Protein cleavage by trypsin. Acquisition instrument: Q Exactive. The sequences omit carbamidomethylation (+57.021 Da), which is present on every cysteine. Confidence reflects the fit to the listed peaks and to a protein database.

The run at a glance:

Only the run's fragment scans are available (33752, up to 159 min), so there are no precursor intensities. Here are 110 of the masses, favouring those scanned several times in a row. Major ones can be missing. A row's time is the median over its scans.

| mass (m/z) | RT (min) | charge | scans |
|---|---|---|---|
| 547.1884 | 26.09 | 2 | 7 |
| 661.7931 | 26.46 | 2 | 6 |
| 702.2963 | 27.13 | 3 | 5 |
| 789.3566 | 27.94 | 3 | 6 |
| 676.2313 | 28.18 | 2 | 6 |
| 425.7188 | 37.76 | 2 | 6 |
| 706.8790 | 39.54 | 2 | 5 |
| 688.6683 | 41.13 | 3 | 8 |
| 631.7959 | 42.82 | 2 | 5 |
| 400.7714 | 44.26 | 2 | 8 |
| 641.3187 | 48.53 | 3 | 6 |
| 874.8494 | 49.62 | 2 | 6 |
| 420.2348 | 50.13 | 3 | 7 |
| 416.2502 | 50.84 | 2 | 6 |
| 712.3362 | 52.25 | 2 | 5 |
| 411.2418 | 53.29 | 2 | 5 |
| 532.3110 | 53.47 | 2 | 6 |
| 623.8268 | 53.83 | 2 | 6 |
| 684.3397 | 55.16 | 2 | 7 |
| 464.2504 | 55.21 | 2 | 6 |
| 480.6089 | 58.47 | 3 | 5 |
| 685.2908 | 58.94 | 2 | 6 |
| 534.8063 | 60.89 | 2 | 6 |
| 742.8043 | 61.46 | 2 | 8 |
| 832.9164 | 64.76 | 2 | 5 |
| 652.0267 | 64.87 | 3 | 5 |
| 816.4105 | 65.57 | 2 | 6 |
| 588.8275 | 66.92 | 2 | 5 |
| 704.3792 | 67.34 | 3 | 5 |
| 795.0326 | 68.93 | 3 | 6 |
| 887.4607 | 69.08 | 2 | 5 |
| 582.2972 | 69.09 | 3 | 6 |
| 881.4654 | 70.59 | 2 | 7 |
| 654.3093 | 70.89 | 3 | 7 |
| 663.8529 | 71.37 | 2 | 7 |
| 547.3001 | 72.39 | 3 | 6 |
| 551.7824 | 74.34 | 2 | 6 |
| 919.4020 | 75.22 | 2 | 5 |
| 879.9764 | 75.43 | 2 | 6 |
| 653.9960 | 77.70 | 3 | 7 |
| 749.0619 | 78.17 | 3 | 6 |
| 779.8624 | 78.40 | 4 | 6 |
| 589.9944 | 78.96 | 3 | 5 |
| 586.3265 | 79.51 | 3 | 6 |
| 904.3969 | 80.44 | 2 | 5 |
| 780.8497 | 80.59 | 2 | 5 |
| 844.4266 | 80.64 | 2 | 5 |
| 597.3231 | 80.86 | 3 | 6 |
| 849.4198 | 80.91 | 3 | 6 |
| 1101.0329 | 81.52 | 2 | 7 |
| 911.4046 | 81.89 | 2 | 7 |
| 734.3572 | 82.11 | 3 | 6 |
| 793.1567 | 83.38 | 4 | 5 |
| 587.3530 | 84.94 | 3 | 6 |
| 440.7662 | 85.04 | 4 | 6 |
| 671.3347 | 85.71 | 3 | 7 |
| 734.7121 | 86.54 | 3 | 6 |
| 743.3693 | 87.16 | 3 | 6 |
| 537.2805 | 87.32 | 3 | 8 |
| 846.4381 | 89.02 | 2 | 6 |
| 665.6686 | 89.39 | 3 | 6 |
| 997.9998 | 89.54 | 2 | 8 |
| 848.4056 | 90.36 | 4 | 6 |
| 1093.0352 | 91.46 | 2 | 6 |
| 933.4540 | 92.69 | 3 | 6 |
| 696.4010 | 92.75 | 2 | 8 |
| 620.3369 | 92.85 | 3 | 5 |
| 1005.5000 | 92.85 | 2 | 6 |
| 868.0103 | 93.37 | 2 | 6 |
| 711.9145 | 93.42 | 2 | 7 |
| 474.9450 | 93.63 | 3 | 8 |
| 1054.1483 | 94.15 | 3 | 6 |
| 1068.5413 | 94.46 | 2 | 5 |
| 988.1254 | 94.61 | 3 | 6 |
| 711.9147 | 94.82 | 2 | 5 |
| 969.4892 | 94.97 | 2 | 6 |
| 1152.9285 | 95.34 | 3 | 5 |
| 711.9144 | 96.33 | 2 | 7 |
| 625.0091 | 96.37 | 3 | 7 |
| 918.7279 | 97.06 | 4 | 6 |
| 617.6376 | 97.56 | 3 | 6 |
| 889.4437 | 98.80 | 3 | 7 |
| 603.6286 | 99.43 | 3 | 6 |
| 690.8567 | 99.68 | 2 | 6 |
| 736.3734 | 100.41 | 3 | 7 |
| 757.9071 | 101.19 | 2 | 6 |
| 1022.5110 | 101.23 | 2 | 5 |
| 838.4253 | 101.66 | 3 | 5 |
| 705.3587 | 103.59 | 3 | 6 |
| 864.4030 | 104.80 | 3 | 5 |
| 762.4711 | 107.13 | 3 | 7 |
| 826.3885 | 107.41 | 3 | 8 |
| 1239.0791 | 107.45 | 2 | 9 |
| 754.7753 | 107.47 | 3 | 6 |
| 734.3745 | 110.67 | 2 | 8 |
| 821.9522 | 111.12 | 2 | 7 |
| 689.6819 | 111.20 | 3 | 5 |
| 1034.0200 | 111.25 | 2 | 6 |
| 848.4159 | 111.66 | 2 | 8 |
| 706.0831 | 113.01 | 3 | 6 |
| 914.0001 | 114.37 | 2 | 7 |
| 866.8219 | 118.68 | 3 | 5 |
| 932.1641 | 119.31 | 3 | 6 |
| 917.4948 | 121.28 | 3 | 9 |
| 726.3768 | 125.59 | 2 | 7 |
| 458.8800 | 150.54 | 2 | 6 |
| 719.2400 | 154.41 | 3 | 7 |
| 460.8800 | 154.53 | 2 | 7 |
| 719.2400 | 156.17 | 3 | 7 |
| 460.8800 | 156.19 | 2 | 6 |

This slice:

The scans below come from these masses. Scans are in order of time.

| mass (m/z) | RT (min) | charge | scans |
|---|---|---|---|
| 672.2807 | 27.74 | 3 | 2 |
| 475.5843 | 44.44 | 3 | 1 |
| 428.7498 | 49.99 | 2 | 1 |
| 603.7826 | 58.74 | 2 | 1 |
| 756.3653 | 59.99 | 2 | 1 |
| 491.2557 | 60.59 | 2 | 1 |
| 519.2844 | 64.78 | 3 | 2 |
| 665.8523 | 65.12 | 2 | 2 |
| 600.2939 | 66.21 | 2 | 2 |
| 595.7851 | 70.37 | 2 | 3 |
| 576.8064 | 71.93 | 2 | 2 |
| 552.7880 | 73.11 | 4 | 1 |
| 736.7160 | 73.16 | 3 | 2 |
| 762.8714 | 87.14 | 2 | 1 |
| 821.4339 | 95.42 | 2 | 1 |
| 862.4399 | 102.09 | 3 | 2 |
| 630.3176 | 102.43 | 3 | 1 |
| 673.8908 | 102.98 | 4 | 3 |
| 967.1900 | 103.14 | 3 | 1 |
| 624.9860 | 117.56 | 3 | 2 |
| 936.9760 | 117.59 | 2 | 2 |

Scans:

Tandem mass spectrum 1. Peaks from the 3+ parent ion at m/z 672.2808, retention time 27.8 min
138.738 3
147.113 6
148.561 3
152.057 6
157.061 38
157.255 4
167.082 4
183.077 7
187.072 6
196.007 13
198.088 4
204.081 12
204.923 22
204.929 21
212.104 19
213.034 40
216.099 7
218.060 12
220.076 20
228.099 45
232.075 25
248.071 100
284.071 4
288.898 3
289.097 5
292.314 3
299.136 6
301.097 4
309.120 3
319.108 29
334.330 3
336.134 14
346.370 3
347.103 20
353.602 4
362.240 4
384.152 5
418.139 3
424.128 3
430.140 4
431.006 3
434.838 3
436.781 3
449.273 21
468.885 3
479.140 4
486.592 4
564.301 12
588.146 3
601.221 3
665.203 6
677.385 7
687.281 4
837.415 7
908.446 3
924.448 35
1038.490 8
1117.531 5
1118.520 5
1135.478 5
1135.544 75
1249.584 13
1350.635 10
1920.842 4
Ions assigned:
mz,ion
147.113,y1+ +K
362.240,y3+ +SK
449.273,y4+ +S
564.301,y5+ +D
677.385,y6+ +I
837.415,y7+ +C
924.448,y8+ +S
1038.490,y9+ +N
1135.544,y10+ +P
1249.584,y11+ +N
1350.635,y12+ +T
248.071,b2+ +SC
319.108,b3+ +A
479.140,b4+ +C
665.203,b6+ +GE
1117.531,y10-H2O+
1118.520,y10-NH3+
301.097,b3-H2O+
220.076,a2+
187.072,GE internal
198.088,TN-H2O internal
204.081,CA-CO internal
212.104,NP internal
216.099,TN internal
218.060,CG internal
232.075,CA internal
289.097,ACG internal
299.136,PNS internal
347.103,CGE internal
418.139,ACGE internal
687.281,PNSCID internal
Call: SCACGETNPNSCIDSSKK
Match probability: 99%

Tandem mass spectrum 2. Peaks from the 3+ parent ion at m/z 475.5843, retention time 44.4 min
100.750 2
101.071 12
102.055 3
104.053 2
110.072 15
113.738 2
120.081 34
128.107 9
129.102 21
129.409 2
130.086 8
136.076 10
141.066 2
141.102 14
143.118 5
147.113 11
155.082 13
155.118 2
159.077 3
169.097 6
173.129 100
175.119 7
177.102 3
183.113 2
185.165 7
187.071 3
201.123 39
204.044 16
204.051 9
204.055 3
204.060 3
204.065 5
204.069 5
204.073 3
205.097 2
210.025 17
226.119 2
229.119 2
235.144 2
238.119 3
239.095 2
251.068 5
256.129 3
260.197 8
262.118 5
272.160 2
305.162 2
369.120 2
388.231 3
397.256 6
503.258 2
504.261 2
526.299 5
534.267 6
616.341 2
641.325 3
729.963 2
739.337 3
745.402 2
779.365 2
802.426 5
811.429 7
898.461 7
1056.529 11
Ions assigned:
mz,ion
147.113,y1+ +K
260.197,y2+ +L
397.256,y3+ +H
526.299,y4+ +E
641.325,y5+ +D
811.429,y7+ +GL
898.461,y8+ +S
1056.529,y10+ +GT
201.123,b2+ +TV
272.160,b3+ +A
129.102,y1-H2O+
130.086,y1-NH3+
183.113,b2-H2O+
173.129,a2+
141.066,GT-H2O internal
141.102,AP-CO internal
155.082,PG internal
159.077,GT internal
169.097,AP internal
226.119,APG internal
229.119,LD internal
238.119,PGT-H2O internal
256.129,PGT internal
102.055,E immonium
110.072,H immonium
Call: TVAPGTSGLDEHLK
Match probability: 99%

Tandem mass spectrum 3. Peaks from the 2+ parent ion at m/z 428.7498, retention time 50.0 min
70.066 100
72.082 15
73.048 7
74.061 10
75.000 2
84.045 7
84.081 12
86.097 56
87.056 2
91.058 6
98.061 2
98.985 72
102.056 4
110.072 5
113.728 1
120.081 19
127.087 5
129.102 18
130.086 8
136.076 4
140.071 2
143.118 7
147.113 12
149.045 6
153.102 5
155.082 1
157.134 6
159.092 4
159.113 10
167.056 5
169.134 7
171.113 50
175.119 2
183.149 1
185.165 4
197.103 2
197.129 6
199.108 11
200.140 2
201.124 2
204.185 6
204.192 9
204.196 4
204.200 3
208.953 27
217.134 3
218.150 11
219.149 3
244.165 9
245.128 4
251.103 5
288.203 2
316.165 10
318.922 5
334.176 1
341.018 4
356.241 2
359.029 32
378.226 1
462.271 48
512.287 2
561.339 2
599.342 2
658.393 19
Ions assigned:
mz,ion
147.113,y1+ +K
218.150,y2+ +A
462.271,y4+ +PF
561.339,y5+ +V
658.393,y6+ +P
378.226,y7++ +P
199.108,b2+ +TP
129.102,y1-H2O+
130.086,y1-NH3+
200.140,y2-H2O+
201.124,y2-NH3+
74.061,a1+
171.113,a2+
169.134,PV-CO internal
197.129,PV internal
217.134,PF-CO internal
245.128,PF internal
316.165,PFA internal
512.287,PVPFA internal
70.066,P immonium
72.082,V immonium
84.081,K-NH3 immonium
120.081,F immonium
Call: TPPVPFAK
Match probability: 99%

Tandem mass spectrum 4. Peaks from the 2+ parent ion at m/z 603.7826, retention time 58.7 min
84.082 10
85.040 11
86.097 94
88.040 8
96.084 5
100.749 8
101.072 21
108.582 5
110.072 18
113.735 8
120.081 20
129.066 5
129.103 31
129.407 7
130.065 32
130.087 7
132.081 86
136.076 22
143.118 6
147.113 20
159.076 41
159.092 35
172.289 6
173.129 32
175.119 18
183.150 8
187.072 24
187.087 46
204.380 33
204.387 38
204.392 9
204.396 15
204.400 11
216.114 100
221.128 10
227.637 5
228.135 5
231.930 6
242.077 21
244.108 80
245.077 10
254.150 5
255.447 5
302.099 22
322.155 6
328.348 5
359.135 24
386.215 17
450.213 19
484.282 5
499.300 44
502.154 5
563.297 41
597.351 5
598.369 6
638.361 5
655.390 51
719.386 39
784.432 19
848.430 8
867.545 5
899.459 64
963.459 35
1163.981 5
Ions assigned:
mz,ion
175.119,y1+ +R
322.155,y2+ +M(ox)
450.213,y3+ +Q
563.297,y4+ +L
719.386,y6+ +GV
848.430,y7+ +E
963.459,y8+ +D
244.108,b2+ +GW
359.135,b3+ +D
386.215,y3-CH4SO+
499.300,y4-CH4SO+
598.369,y5-CH4SO+
655.390,y6-CH4SO+
784.432,y7-CH4SO+
899.459,y8-CH4SO+
216.114,a2+
302.099,DEG internal
86.097,L/I immonium
88.040,D immonium
101.072,Q immonium
159.092,W immonium
Call: GWDEGVLQM(ox)R
Match probability: 99%

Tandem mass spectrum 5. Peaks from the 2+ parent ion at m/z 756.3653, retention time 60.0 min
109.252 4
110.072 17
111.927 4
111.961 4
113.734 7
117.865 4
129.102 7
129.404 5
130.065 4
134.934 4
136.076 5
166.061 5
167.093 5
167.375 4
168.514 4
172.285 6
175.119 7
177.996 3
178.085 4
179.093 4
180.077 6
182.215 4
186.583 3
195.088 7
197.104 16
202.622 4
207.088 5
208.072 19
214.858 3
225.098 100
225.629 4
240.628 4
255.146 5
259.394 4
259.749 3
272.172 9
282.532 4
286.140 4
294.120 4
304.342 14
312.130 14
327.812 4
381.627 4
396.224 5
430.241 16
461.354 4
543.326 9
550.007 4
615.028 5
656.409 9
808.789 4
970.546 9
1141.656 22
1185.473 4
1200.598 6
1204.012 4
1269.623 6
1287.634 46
Ions assigned: no ion series assigned
Call: no confident match

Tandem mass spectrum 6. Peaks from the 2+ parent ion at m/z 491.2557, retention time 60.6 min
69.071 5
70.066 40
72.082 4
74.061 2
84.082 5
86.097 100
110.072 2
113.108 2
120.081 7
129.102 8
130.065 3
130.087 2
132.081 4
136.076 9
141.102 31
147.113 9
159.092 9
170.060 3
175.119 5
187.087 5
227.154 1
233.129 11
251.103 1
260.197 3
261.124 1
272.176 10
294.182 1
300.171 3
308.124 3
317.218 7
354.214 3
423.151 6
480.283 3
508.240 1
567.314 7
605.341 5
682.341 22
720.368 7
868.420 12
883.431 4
Ions assigned:
mz,ion
147.113,y1+ +K
260.197,y2+ +L
317.218,y3+ +G
480.283,y4+ +Y
567.314,y5+ +S
682.341,y6+ +D
868.420,y7+ +W
300.171,b2+ +IW
129.102,y1-H2O+
130.087,y1-NH3+
272.176,a2+
251.103,SY internal
308.124,SYG internal
423.151,DSYG internal
84.082,K-NH3 immonium
86.097,L/I immonium
136.076,Y immonium
159.092,W immonium
Call: IWDSYGLK
Match probability: 99%

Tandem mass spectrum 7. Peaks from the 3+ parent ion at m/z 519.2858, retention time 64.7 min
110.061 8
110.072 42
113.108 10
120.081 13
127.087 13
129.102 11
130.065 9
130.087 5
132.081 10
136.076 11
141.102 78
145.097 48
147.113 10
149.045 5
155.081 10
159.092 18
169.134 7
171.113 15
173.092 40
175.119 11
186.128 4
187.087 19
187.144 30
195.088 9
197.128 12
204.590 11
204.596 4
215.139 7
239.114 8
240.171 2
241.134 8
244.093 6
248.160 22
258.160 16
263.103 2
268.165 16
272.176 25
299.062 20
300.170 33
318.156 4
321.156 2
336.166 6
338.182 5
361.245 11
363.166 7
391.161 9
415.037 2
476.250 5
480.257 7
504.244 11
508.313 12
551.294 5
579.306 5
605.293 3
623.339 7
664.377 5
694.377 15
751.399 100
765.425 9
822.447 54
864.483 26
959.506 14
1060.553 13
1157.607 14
Ions assigned:
mz,ion
175.119,y1+ +R
338.182,y2+ +Y
551.294,y4+ +NV
664.377,y5+ +I
765.425,y6+ +T
822.447,y7+ +G
959.506,y8+ +H
480.257,y8++
1060.553,y9+ +T
1157.607,y10+ +P
579.306,y10++
300.170,b2+ +IW
321.156,y2-NH3+
272.176,a2+
318.156,PTH-H2O internal
336.166,PTH internal
110.072,H immonium
136.076,Y immonium
159.092,W immonium
Call: IWVPTHGTINVYR
Match probability: 99%

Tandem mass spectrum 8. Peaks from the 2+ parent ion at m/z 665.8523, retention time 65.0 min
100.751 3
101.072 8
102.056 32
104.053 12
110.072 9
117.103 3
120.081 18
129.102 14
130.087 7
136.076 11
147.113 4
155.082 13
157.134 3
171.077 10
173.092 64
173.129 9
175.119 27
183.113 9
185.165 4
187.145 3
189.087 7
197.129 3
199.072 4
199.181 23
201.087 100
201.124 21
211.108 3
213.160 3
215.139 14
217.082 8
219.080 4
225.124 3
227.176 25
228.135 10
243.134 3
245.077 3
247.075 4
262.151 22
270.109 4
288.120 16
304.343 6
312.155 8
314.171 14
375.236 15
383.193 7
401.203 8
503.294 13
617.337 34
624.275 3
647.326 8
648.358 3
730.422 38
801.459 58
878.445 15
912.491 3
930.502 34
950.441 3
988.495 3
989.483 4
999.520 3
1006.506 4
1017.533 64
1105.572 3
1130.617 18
Ions assigned:
mz,ion
175.119,y1+ +R
262.151,y2+ +S
375.236,y3+ +I
503.294,y4+ +Q
617.337,y5+ +N
730.422,y6+ +L
801.459,y7+ +A
930.502,y8+ +E
1017.533,y9+ +S
1130.617,y10+ +L
201.087,b2+ +AE
314.171,b3+ +L
401.203,b4+ +S
912.491,y8-H2O+
999.520,y9-H2O+
383.193,b4-H2O+
173.092,a2+
173.129,LS-CO internal
183.113,LS-H2O internal
189.087,SE-CO internal
199.072,SE-H2O internal
201.124,LS internal
215.139,EL-CO internal
217.082,SE internal
225.124,EL-H2O internal
228.135,LN internal
243.134,EL internal
270.109,SEA-H2O internal
288.120,SEA internal
101.072,Q immonium
102.056,E immonium
Call: AELSEALNQISR
Match probability: 99%

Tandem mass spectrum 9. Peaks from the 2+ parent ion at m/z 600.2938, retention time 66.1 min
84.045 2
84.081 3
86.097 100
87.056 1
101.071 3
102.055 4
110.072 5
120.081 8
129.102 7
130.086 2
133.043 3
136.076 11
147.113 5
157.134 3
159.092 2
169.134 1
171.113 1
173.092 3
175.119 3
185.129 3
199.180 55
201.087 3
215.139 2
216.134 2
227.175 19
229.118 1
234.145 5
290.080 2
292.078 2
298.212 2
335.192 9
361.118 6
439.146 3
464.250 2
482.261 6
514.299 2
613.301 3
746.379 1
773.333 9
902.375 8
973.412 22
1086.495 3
Ions assigned:
mz,ion
147.113,y1+ +K
234.145,y2+ +S
335.192,y3+ +T
482.261,y4+ +F
613.301,y5+ +M
773.333,y6+ +C
902.375,y7+ +E
973.412,y8+ +A
1086.495,y9+ +L
227.175,b2+ +IL
298.212,b3+ +A
129.102,y1-H2O+
130.086,y1-NH3+
216.134,y2-H2O+
464.250,y4-H2O+
199.180,a2+
157.134,LA-CO internal
173.092,AE-CO internal
185.129,LA internal
201.087,AE internal
290.080,EC internal
292.078,CM internal
361.118,AEC internal
439.146,CMF internal
84.045,E-H2O immonium
84.081,K-NH3 immonium
86.097,L/I immonium
102.055,E immonium
120.081,F immonium
133.043,C(cam) immonium
Call: ILAECMFTSK
Match probability: 99%

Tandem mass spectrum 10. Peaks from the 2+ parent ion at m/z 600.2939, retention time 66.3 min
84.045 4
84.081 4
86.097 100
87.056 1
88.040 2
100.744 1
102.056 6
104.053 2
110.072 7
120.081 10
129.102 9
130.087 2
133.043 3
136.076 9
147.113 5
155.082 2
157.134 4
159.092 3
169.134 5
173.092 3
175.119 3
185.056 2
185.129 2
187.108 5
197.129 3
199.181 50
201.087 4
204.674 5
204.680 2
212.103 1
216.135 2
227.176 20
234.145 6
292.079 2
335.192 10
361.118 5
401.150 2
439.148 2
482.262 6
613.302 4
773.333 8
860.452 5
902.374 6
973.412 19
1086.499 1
Same precursor as scan 9 and at about the same time. Recurring here: scan 9's y2+, y3+, y4+, y5+, y6+, y7+, y8+ and y9+.
Ions assigned:
mz,ion
147.113,y1+ +K
234.145,y2+ +S
335.192,y3+ +T
482.262,y4+ +F
613.302,y5+ +M
773.333,y6+ +C
902.374,y7+ +E
973.412,y8+ +A
1086.499,y9+ +L
227.176,b2+ +IL
129.102,y1-H2O+
130.087,y1-NH3+
216.135,y2-H2O+
199.181,a2+
157.134,LA-CO internal
173.092,AE-CO internal
185.129,LA internal
201.087,AE internal
292.079,CM internal
361.118,AEC internal
439.148,CMF internal
84.045,E-H2O immonium
84.081,K-NH3 immonium
86.097,L/I immonium
102.056,E immonium
104.053,M immonium
120.081,F immonium
133.043,C(cam) immonium
Call: ILAECMFTSK
Match probability: 99%

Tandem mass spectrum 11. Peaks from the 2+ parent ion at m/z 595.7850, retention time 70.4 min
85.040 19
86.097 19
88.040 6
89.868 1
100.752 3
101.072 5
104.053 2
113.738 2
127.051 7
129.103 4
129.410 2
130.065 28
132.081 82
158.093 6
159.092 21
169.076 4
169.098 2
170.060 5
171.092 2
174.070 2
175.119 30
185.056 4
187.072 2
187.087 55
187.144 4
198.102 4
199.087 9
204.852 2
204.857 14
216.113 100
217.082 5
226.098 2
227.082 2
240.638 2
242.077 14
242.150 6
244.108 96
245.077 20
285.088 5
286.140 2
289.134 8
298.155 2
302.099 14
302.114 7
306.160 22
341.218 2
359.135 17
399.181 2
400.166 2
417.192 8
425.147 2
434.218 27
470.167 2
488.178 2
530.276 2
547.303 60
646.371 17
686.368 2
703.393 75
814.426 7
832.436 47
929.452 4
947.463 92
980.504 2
Relative to scan 4, this peptide measures about 16.00 Da lighter. Shared peaks include scan 4's b2+, b3+ and y1+. Moved by the same mass: that scan's y2+ to 306.160, y3+ to 434.218, y4+ to 547.303, y6+ to 703.393, y7+ to 832.436.
Ions assigned:
mz,ion
175.119,y1+ +R
306.160,y2+ +M
434.218,y3+ +Q
547.303,y4+ +L
646.371,y5+ +V
703.393,y6+ +G
832.436,y7+ +E
947.463,y8+ +D
244.108,b2+ +GW
359.135,b3+ +D
488.178,b4+ +E
158.093,y1-NH3+
289.134,y2-NH3+
417.192,y3-NH3+
530.276,y4-NH3+
686.368,y6-NH3+
814.426,y7-H2O+
929.452,y8-H2O+
226.098,b2-H2O+
470.167,b4-H2O+
216.113,a2+
187.072,EG internal
217.082,DE-CO internal
242.150,LQ internal
245.077,DE internal
286.140,EGV internal
302.099,DEG internal
302.114,WD internal
341.218,VLQ internal
86.097,L/I immonium
88.040,D immonium
101.072,Q immonium
104.053,M immonium
159.092,W immonium
Call: GWDEGVLQMR
Match probability: 99%

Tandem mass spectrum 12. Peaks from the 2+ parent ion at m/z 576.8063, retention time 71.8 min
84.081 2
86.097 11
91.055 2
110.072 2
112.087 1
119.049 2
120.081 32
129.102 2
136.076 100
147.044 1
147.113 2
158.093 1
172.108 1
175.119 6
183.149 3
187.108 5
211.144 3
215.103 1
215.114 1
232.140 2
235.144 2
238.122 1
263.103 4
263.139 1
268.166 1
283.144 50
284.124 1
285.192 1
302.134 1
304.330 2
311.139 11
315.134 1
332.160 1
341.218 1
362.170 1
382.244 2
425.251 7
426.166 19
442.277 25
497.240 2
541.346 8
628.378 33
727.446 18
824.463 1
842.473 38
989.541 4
Ions assigned:
mz,ion
175.119,y1+ +R
232.140,y2+ +G
442.277,y4+ +PI
541.346,y5+ +V
628.378,y6+ +S
727.446,y7+ +V
842.473,y8+ +D
989.541,y9+ +F
311.139,b2+ +YF
426.166,b3+ +D
158.093,y1-NH3+
215.114,y2-NH3+
425.251,y4-NH3+
824.463,y8-H2O+
283.144,a2+
183.149,PI-CO internal
187.108,VS internal
211.144,PI internal
215.103,DV internal
263.103,FD internal
268.166,PIG internal
284.124,DVS-H2O internal
302.134,DVS internal
362.170,FDV internal
86.097,L/I immonium
112.087,R-NH3 immonium
120.081,F immonium
136.076,Y immonium
Call: YFDVSVPIGR
Match probability: 99%

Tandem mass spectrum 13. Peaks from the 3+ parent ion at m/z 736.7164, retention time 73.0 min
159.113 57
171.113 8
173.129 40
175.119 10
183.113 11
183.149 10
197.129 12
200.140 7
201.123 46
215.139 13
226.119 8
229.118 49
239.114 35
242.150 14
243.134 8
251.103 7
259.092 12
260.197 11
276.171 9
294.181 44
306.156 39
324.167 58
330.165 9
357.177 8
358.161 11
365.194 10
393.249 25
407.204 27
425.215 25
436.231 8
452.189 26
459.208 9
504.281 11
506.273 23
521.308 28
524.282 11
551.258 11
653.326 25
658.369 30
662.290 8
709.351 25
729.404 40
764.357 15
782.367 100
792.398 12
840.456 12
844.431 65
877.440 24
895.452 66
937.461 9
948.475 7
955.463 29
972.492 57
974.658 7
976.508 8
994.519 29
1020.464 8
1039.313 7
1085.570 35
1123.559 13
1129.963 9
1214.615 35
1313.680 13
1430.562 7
Ions assigned:
mz,ion
294.181,y2+ +FK
393.249,y3+ +V
197.129,y3++
521.308,y4+ +Q
658.369,y5+ +H
729.404,y6+ +A
844.431,y7+ +D
972.492,y8+ +Q
1085.570,y9+ +L
1214.615,y10+ +E
1313.680,y11+ +V
324.167,b3+ +SVH
425.215,b4+ +T
524.282,b5+ +V
653.326,b6+ +E
782.367,b7+ +E
895.452,b8+ +I
994.519,b9+ +V
1123.559,b10+ +E
276.171,y2-H2O+
504.281,y4-NH3+
955.463,y8-NH3+
306.156,b3-H2O+
407.204,b4-H2O+
506.273,b5-H2O+
764.357,b7-H2O+
877.440,b8-H2O+
976.508,b9-H2O+
159.113,a2+
173.129,TV-CO internal
183.113,TV-H2O internal
201.123,TV internal
215.139,EI-CO internal
229.118,VE internal
239.114,HT internal
242.150,LQ internal
243.134,EI internal
259.092,EE internal
330.165,TVE internal
357.177,LQD internal
358.161,VEE internal
365.194,HQV internal
436.231,AHQV internal
452.189,QDAH internal
459.208,TVEE internal
Call: SVHTVEEIVELQDAHQVFK
Match probability: 99%

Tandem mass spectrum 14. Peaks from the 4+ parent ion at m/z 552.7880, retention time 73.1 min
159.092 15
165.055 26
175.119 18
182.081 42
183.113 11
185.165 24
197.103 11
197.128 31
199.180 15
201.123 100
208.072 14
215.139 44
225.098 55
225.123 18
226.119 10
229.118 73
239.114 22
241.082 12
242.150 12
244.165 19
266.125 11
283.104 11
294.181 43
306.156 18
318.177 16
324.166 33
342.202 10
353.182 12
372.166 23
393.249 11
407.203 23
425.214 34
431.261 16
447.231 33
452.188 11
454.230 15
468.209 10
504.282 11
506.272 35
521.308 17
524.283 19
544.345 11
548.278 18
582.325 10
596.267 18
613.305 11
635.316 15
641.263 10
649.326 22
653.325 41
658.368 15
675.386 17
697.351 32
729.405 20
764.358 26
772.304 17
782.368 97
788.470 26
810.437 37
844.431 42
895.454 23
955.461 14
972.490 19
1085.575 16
The same neutral mass as scan 13, at another charge and at about the same time. Recurring here: scan 13's y3+, y3++, y4+, y5+, y6+, y7+, y8+ and y9+.
Ions assigned:
mz,ion
294.181,y2+ +FK
393.249,y3+ +V
197.128,y3++
521.308,y4+ +Q
658.368,y5+ +H
729.405,y6+ +A
844.431,y7+ +D
972.490,y8+ +Q
1085.575,y9+ +L
324.166,b3+ +SVH
425.214,b4+ +T
524.283,b5+ +V
653.325,b6+ +E
782.368,b7+ +E
895.454,b8+ +I
504.282,y4-NH3+
955.461,y8-NH3+
306.156,b3-H2O+
407.203,b4-H2O+
506.272,b5-H2O+
635.316,b6-H2O+
764.358,b7-H2O+
183.113,TV-H2O internal
201.123,TV internal
229.118,VE internal
239.114,HT internal
242.150,LQ internal
266.125,HQ internal
342.202,EIV internal
452.188,QDAH internal
Call: SVHTVEEIVELQDAHQVFK
Match probability: 95%

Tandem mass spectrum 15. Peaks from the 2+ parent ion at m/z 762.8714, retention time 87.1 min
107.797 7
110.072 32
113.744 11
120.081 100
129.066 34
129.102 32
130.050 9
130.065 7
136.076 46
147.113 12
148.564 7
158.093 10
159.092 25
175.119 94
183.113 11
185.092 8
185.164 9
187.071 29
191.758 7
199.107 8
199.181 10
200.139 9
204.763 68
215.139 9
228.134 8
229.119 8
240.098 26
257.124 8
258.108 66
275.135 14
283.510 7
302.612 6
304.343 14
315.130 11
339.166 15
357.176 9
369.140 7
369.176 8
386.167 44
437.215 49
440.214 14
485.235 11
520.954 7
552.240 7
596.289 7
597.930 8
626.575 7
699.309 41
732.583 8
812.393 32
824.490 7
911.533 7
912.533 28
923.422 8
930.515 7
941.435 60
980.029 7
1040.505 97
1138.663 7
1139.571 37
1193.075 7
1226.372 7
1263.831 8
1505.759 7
Ions assigned:
mz,ion
175.119,y1+ +R
437.215,y3+ +FD
552.240,y4+ +D
699.309,y5+ +F
812.393,y6+ +I
941.435,y7+ +E
1040.505,y8+ +V
1139.571,y9+ +V
129.066,b2+ +AG
258.108,b3+ +E
386.167,b4+ +Q
485.235,b5+ +V
158.093,y1-NH3+
923.422,y7-H2O+
240.098,b3-H2O+
369.140,b4-NH3+
187.071,GE internal
200.139,QV-CO internal
228.134,QV internal
229.119,VE internal
315.130,GEQ internal
339.166,EQV-H2O internal
357.176,EQV internal
120.081,F immonium
Call: AGEQVVEIFDFDR
Match probability: 99%

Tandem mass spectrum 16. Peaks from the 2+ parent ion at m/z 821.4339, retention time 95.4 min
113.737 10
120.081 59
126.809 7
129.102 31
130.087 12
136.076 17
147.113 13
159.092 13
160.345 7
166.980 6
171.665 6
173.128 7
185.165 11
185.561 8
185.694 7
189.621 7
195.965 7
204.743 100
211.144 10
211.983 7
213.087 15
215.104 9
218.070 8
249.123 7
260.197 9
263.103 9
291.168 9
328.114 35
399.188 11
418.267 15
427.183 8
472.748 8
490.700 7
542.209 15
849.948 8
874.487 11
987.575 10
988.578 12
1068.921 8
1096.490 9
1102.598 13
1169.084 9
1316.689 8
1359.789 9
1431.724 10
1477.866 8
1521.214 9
Ions assigned:
mz,ion
147.113,y1+ +K
260.197,y2+ +L
418.267,y4+ +GT
874.487,y8+
987.575,y9+ +I
1102.598,y10+ +D
1316.689,y12+ +DV
1431.724,y13+ +D
211.144,b2+ +IP
129.102,y1-H2O+
130.087,y1-NH3+
Call: IPDDVDIEDLVGTLK
Match probability: 99%

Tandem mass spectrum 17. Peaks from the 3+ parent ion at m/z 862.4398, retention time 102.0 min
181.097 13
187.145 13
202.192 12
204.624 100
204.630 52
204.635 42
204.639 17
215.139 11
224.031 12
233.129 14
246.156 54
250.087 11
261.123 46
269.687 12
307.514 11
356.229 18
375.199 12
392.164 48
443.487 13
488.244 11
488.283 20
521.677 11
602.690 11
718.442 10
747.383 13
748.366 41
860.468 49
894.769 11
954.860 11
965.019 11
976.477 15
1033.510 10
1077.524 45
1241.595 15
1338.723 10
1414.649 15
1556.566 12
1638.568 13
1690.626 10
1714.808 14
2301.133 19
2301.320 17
Ions assigned:
mz,ion
246.156,y2+ +AR
375.199,y3+ +E
488.283,y4+ +L
748.366,y6+ +EM
976.477,y8+ +LD
1077.524,y9+ +T
1414.649,y12+ +SSY
356.229,b4+
747.383,b7+ +PYM
860.468,b8+ +L
392.164,PYM internal
Call: KAGVPYMLPTLSSYTLDEMLEAR
Match probability: 90%

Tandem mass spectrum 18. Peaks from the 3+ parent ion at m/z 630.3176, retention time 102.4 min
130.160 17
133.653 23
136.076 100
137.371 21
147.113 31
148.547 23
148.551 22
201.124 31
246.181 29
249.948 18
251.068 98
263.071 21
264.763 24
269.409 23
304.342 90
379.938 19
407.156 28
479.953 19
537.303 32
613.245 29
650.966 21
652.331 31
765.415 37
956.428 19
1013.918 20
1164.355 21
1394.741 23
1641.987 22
Ions assigned:
mz,ion
147.113,y1+ +K
246.181,y2+ +V
537.303,y5+ +SGF
652.331,y6+ +D
765.415,y7+ +I
407.156,DSGF internal
136.076,Y immonium
Call: TSIVDM(ox)AYNLIDSGFVK
Match probability: 90%

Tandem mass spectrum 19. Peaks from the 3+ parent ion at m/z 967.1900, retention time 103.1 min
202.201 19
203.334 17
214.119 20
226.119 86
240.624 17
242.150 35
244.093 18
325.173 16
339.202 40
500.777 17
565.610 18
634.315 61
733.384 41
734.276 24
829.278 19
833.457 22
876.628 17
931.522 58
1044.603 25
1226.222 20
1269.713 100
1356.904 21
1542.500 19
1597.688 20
Ions assigned:
mz,ion
634.315,y7+
733.384,y8+ +V
931.522,y10+ +VV
1044.603,y11+ +I
1269.713,y13+ +PQ
242.150,b2+ +LQ
226.119,PQ internal
244.093,QD internal
339.202,QLP internal
Call: LQDVFNTVGTEAIQLPQIVVVGAQSSGK selected as M+1
Match probability: 50%
Next best: LQDVFN(deam)TVGTEAIQLPQIVVVGAQSSGK (5%)
Deamidation and a 13C precursor both add about 1 Da.

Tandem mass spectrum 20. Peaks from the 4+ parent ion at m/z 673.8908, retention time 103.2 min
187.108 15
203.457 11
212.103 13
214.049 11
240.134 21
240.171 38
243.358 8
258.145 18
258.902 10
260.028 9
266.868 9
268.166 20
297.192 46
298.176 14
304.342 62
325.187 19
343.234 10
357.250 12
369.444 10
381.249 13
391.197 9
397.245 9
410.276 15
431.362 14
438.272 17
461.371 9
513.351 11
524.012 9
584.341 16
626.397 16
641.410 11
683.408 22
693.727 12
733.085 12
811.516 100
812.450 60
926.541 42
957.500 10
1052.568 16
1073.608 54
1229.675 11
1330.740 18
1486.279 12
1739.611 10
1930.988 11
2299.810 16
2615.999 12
Ions assigned:
mz,ion
357.250,y3+ +PLK
513.351,y4+ +R
641.410,y5+ +Q
811.516,y7+ +GI
926.541,y8+ +D
1073.608,y9+ +F
1330.740,y12+ +GSI
584.341,b6+
683.408,b7+ +V
812.450,b8+ +E
212.103,GPG internal
240.134,LGS-H2O internal
258.145,LGS internal
268.166,LGP internal
298.176,PLS internal
325.187,LGPG internal
381.249,PGIL internal
397.245,PLSV internal
438.272,PGILG internal
Call: TGKPLSVELGPGILGSIFDGIQRPLK
Match probability: 90%

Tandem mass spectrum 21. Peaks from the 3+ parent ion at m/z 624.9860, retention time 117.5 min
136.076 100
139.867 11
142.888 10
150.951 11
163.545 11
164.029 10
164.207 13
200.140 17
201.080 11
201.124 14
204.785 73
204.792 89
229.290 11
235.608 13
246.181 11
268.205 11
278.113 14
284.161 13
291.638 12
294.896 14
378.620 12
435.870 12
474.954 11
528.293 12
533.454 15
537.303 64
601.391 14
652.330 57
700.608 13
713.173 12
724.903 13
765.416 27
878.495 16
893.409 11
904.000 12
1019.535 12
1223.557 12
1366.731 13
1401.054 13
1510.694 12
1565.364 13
Relative to scan 18, this peptide measures about 15.99 Da lighter. Recurring here: that scan's y2+, y5+, y6+ and y7+.
Ions assigned:
mz,ion
246.181,y2+ +VK
537.303,y5+ +SGF
652.330,y6+ +D
765.416,y7+ +I
878.495,y8+ +L
284.161,b3-H2O+
136.076,Y immonium
Call: TSIVDMAYNLIDSGFVK
Match probability: 90%

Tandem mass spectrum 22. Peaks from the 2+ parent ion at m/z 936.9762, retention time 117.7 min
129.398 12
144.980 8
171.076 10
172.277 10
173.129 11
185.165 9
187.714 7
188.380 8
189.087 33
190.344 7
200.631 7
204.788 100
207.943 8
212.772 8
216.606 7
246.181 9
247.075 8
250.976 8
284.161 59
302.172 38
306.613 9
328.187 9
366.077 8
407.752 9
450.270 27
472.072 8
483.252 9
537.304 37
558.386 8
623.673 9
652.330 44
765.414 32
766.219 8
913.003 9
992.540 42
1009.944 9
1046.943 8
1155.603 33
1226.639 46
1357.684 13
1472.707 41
The same neutral mass as scan 21, at another charge and at about the same time. The peaks in common include that scan's y2+, y5+, y6+ and y7+.
Ions assigned:
mz,ion
246.181,y2+ +VK
450.270,y4+ +GF
537.304,y5+ +S
652.330,y6+ +D
765.414,y7+ +I
992.540,y9+ +NL
1155.603,y10+ +Y
1226.639,y11+ +A
1357.684,y12+ +M
1472.707,y13+ +D
189.087,b2+ +TS
302.172,b3+ +I
171.076,b2-H2O+
284.161,b3-H2O+
247.075,DM internal
328.187,IVD internal
Call: TSIVDMAYNLIDSGFVK
Match probability: 99%

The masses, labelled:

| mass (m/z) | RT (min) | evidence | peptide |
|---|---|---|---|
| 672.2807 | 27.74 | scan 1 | SCACGETNPNSCIDSSKK |
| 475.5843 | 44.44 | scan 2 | TVAPGTSGLDEHLK |
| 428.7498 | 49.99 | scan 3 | TPPVPFAK |
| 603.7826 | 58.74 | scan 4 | GWDEGVLQM(ox)R |
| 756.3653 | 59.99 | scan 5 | not assigned |
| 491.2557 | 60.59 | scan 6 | IWDSYGLK |
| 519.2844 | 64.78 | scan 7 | IWVPTHGTINVYR |
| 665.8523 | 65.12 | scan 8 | AELSEALNQISR |
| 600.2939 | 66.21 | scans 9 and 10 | ILAECMFTSK |
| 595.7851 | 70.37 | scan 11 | GWDEGVLQMR |
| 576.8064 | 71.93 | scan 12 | YFDVSVPIGR |
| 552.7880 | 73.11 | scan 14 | SVHTVEEIVELQDAHQVFK |
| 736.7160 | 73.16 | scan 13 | SVHTVEEIVELQDAHQVFK |
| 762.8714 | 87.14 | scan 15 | AGEQVVEIFDFDR |
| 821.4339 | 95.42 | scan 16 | IPDDVDIEDLVGTLK |
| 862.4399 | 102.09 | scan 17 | KAGVPYMLPTLSSYTLDEMLEAR |
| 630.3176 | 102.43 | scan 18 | TSIVDM(ox)AYNLIDSGFVK |
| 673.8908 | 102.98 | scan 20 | TGKPLSVELGPGILGSIFDGIQRPLK |
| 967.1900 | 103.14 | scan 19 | LQDVFNTVGTEAIQLPQIVVVGAQSSGK selected as M+1 (uncertain) |
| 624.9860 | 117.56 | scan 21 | TSIVDMAYNLIDSGFVK |
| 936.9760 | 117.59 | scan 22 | TSIVDMAYNLIDSGFVK |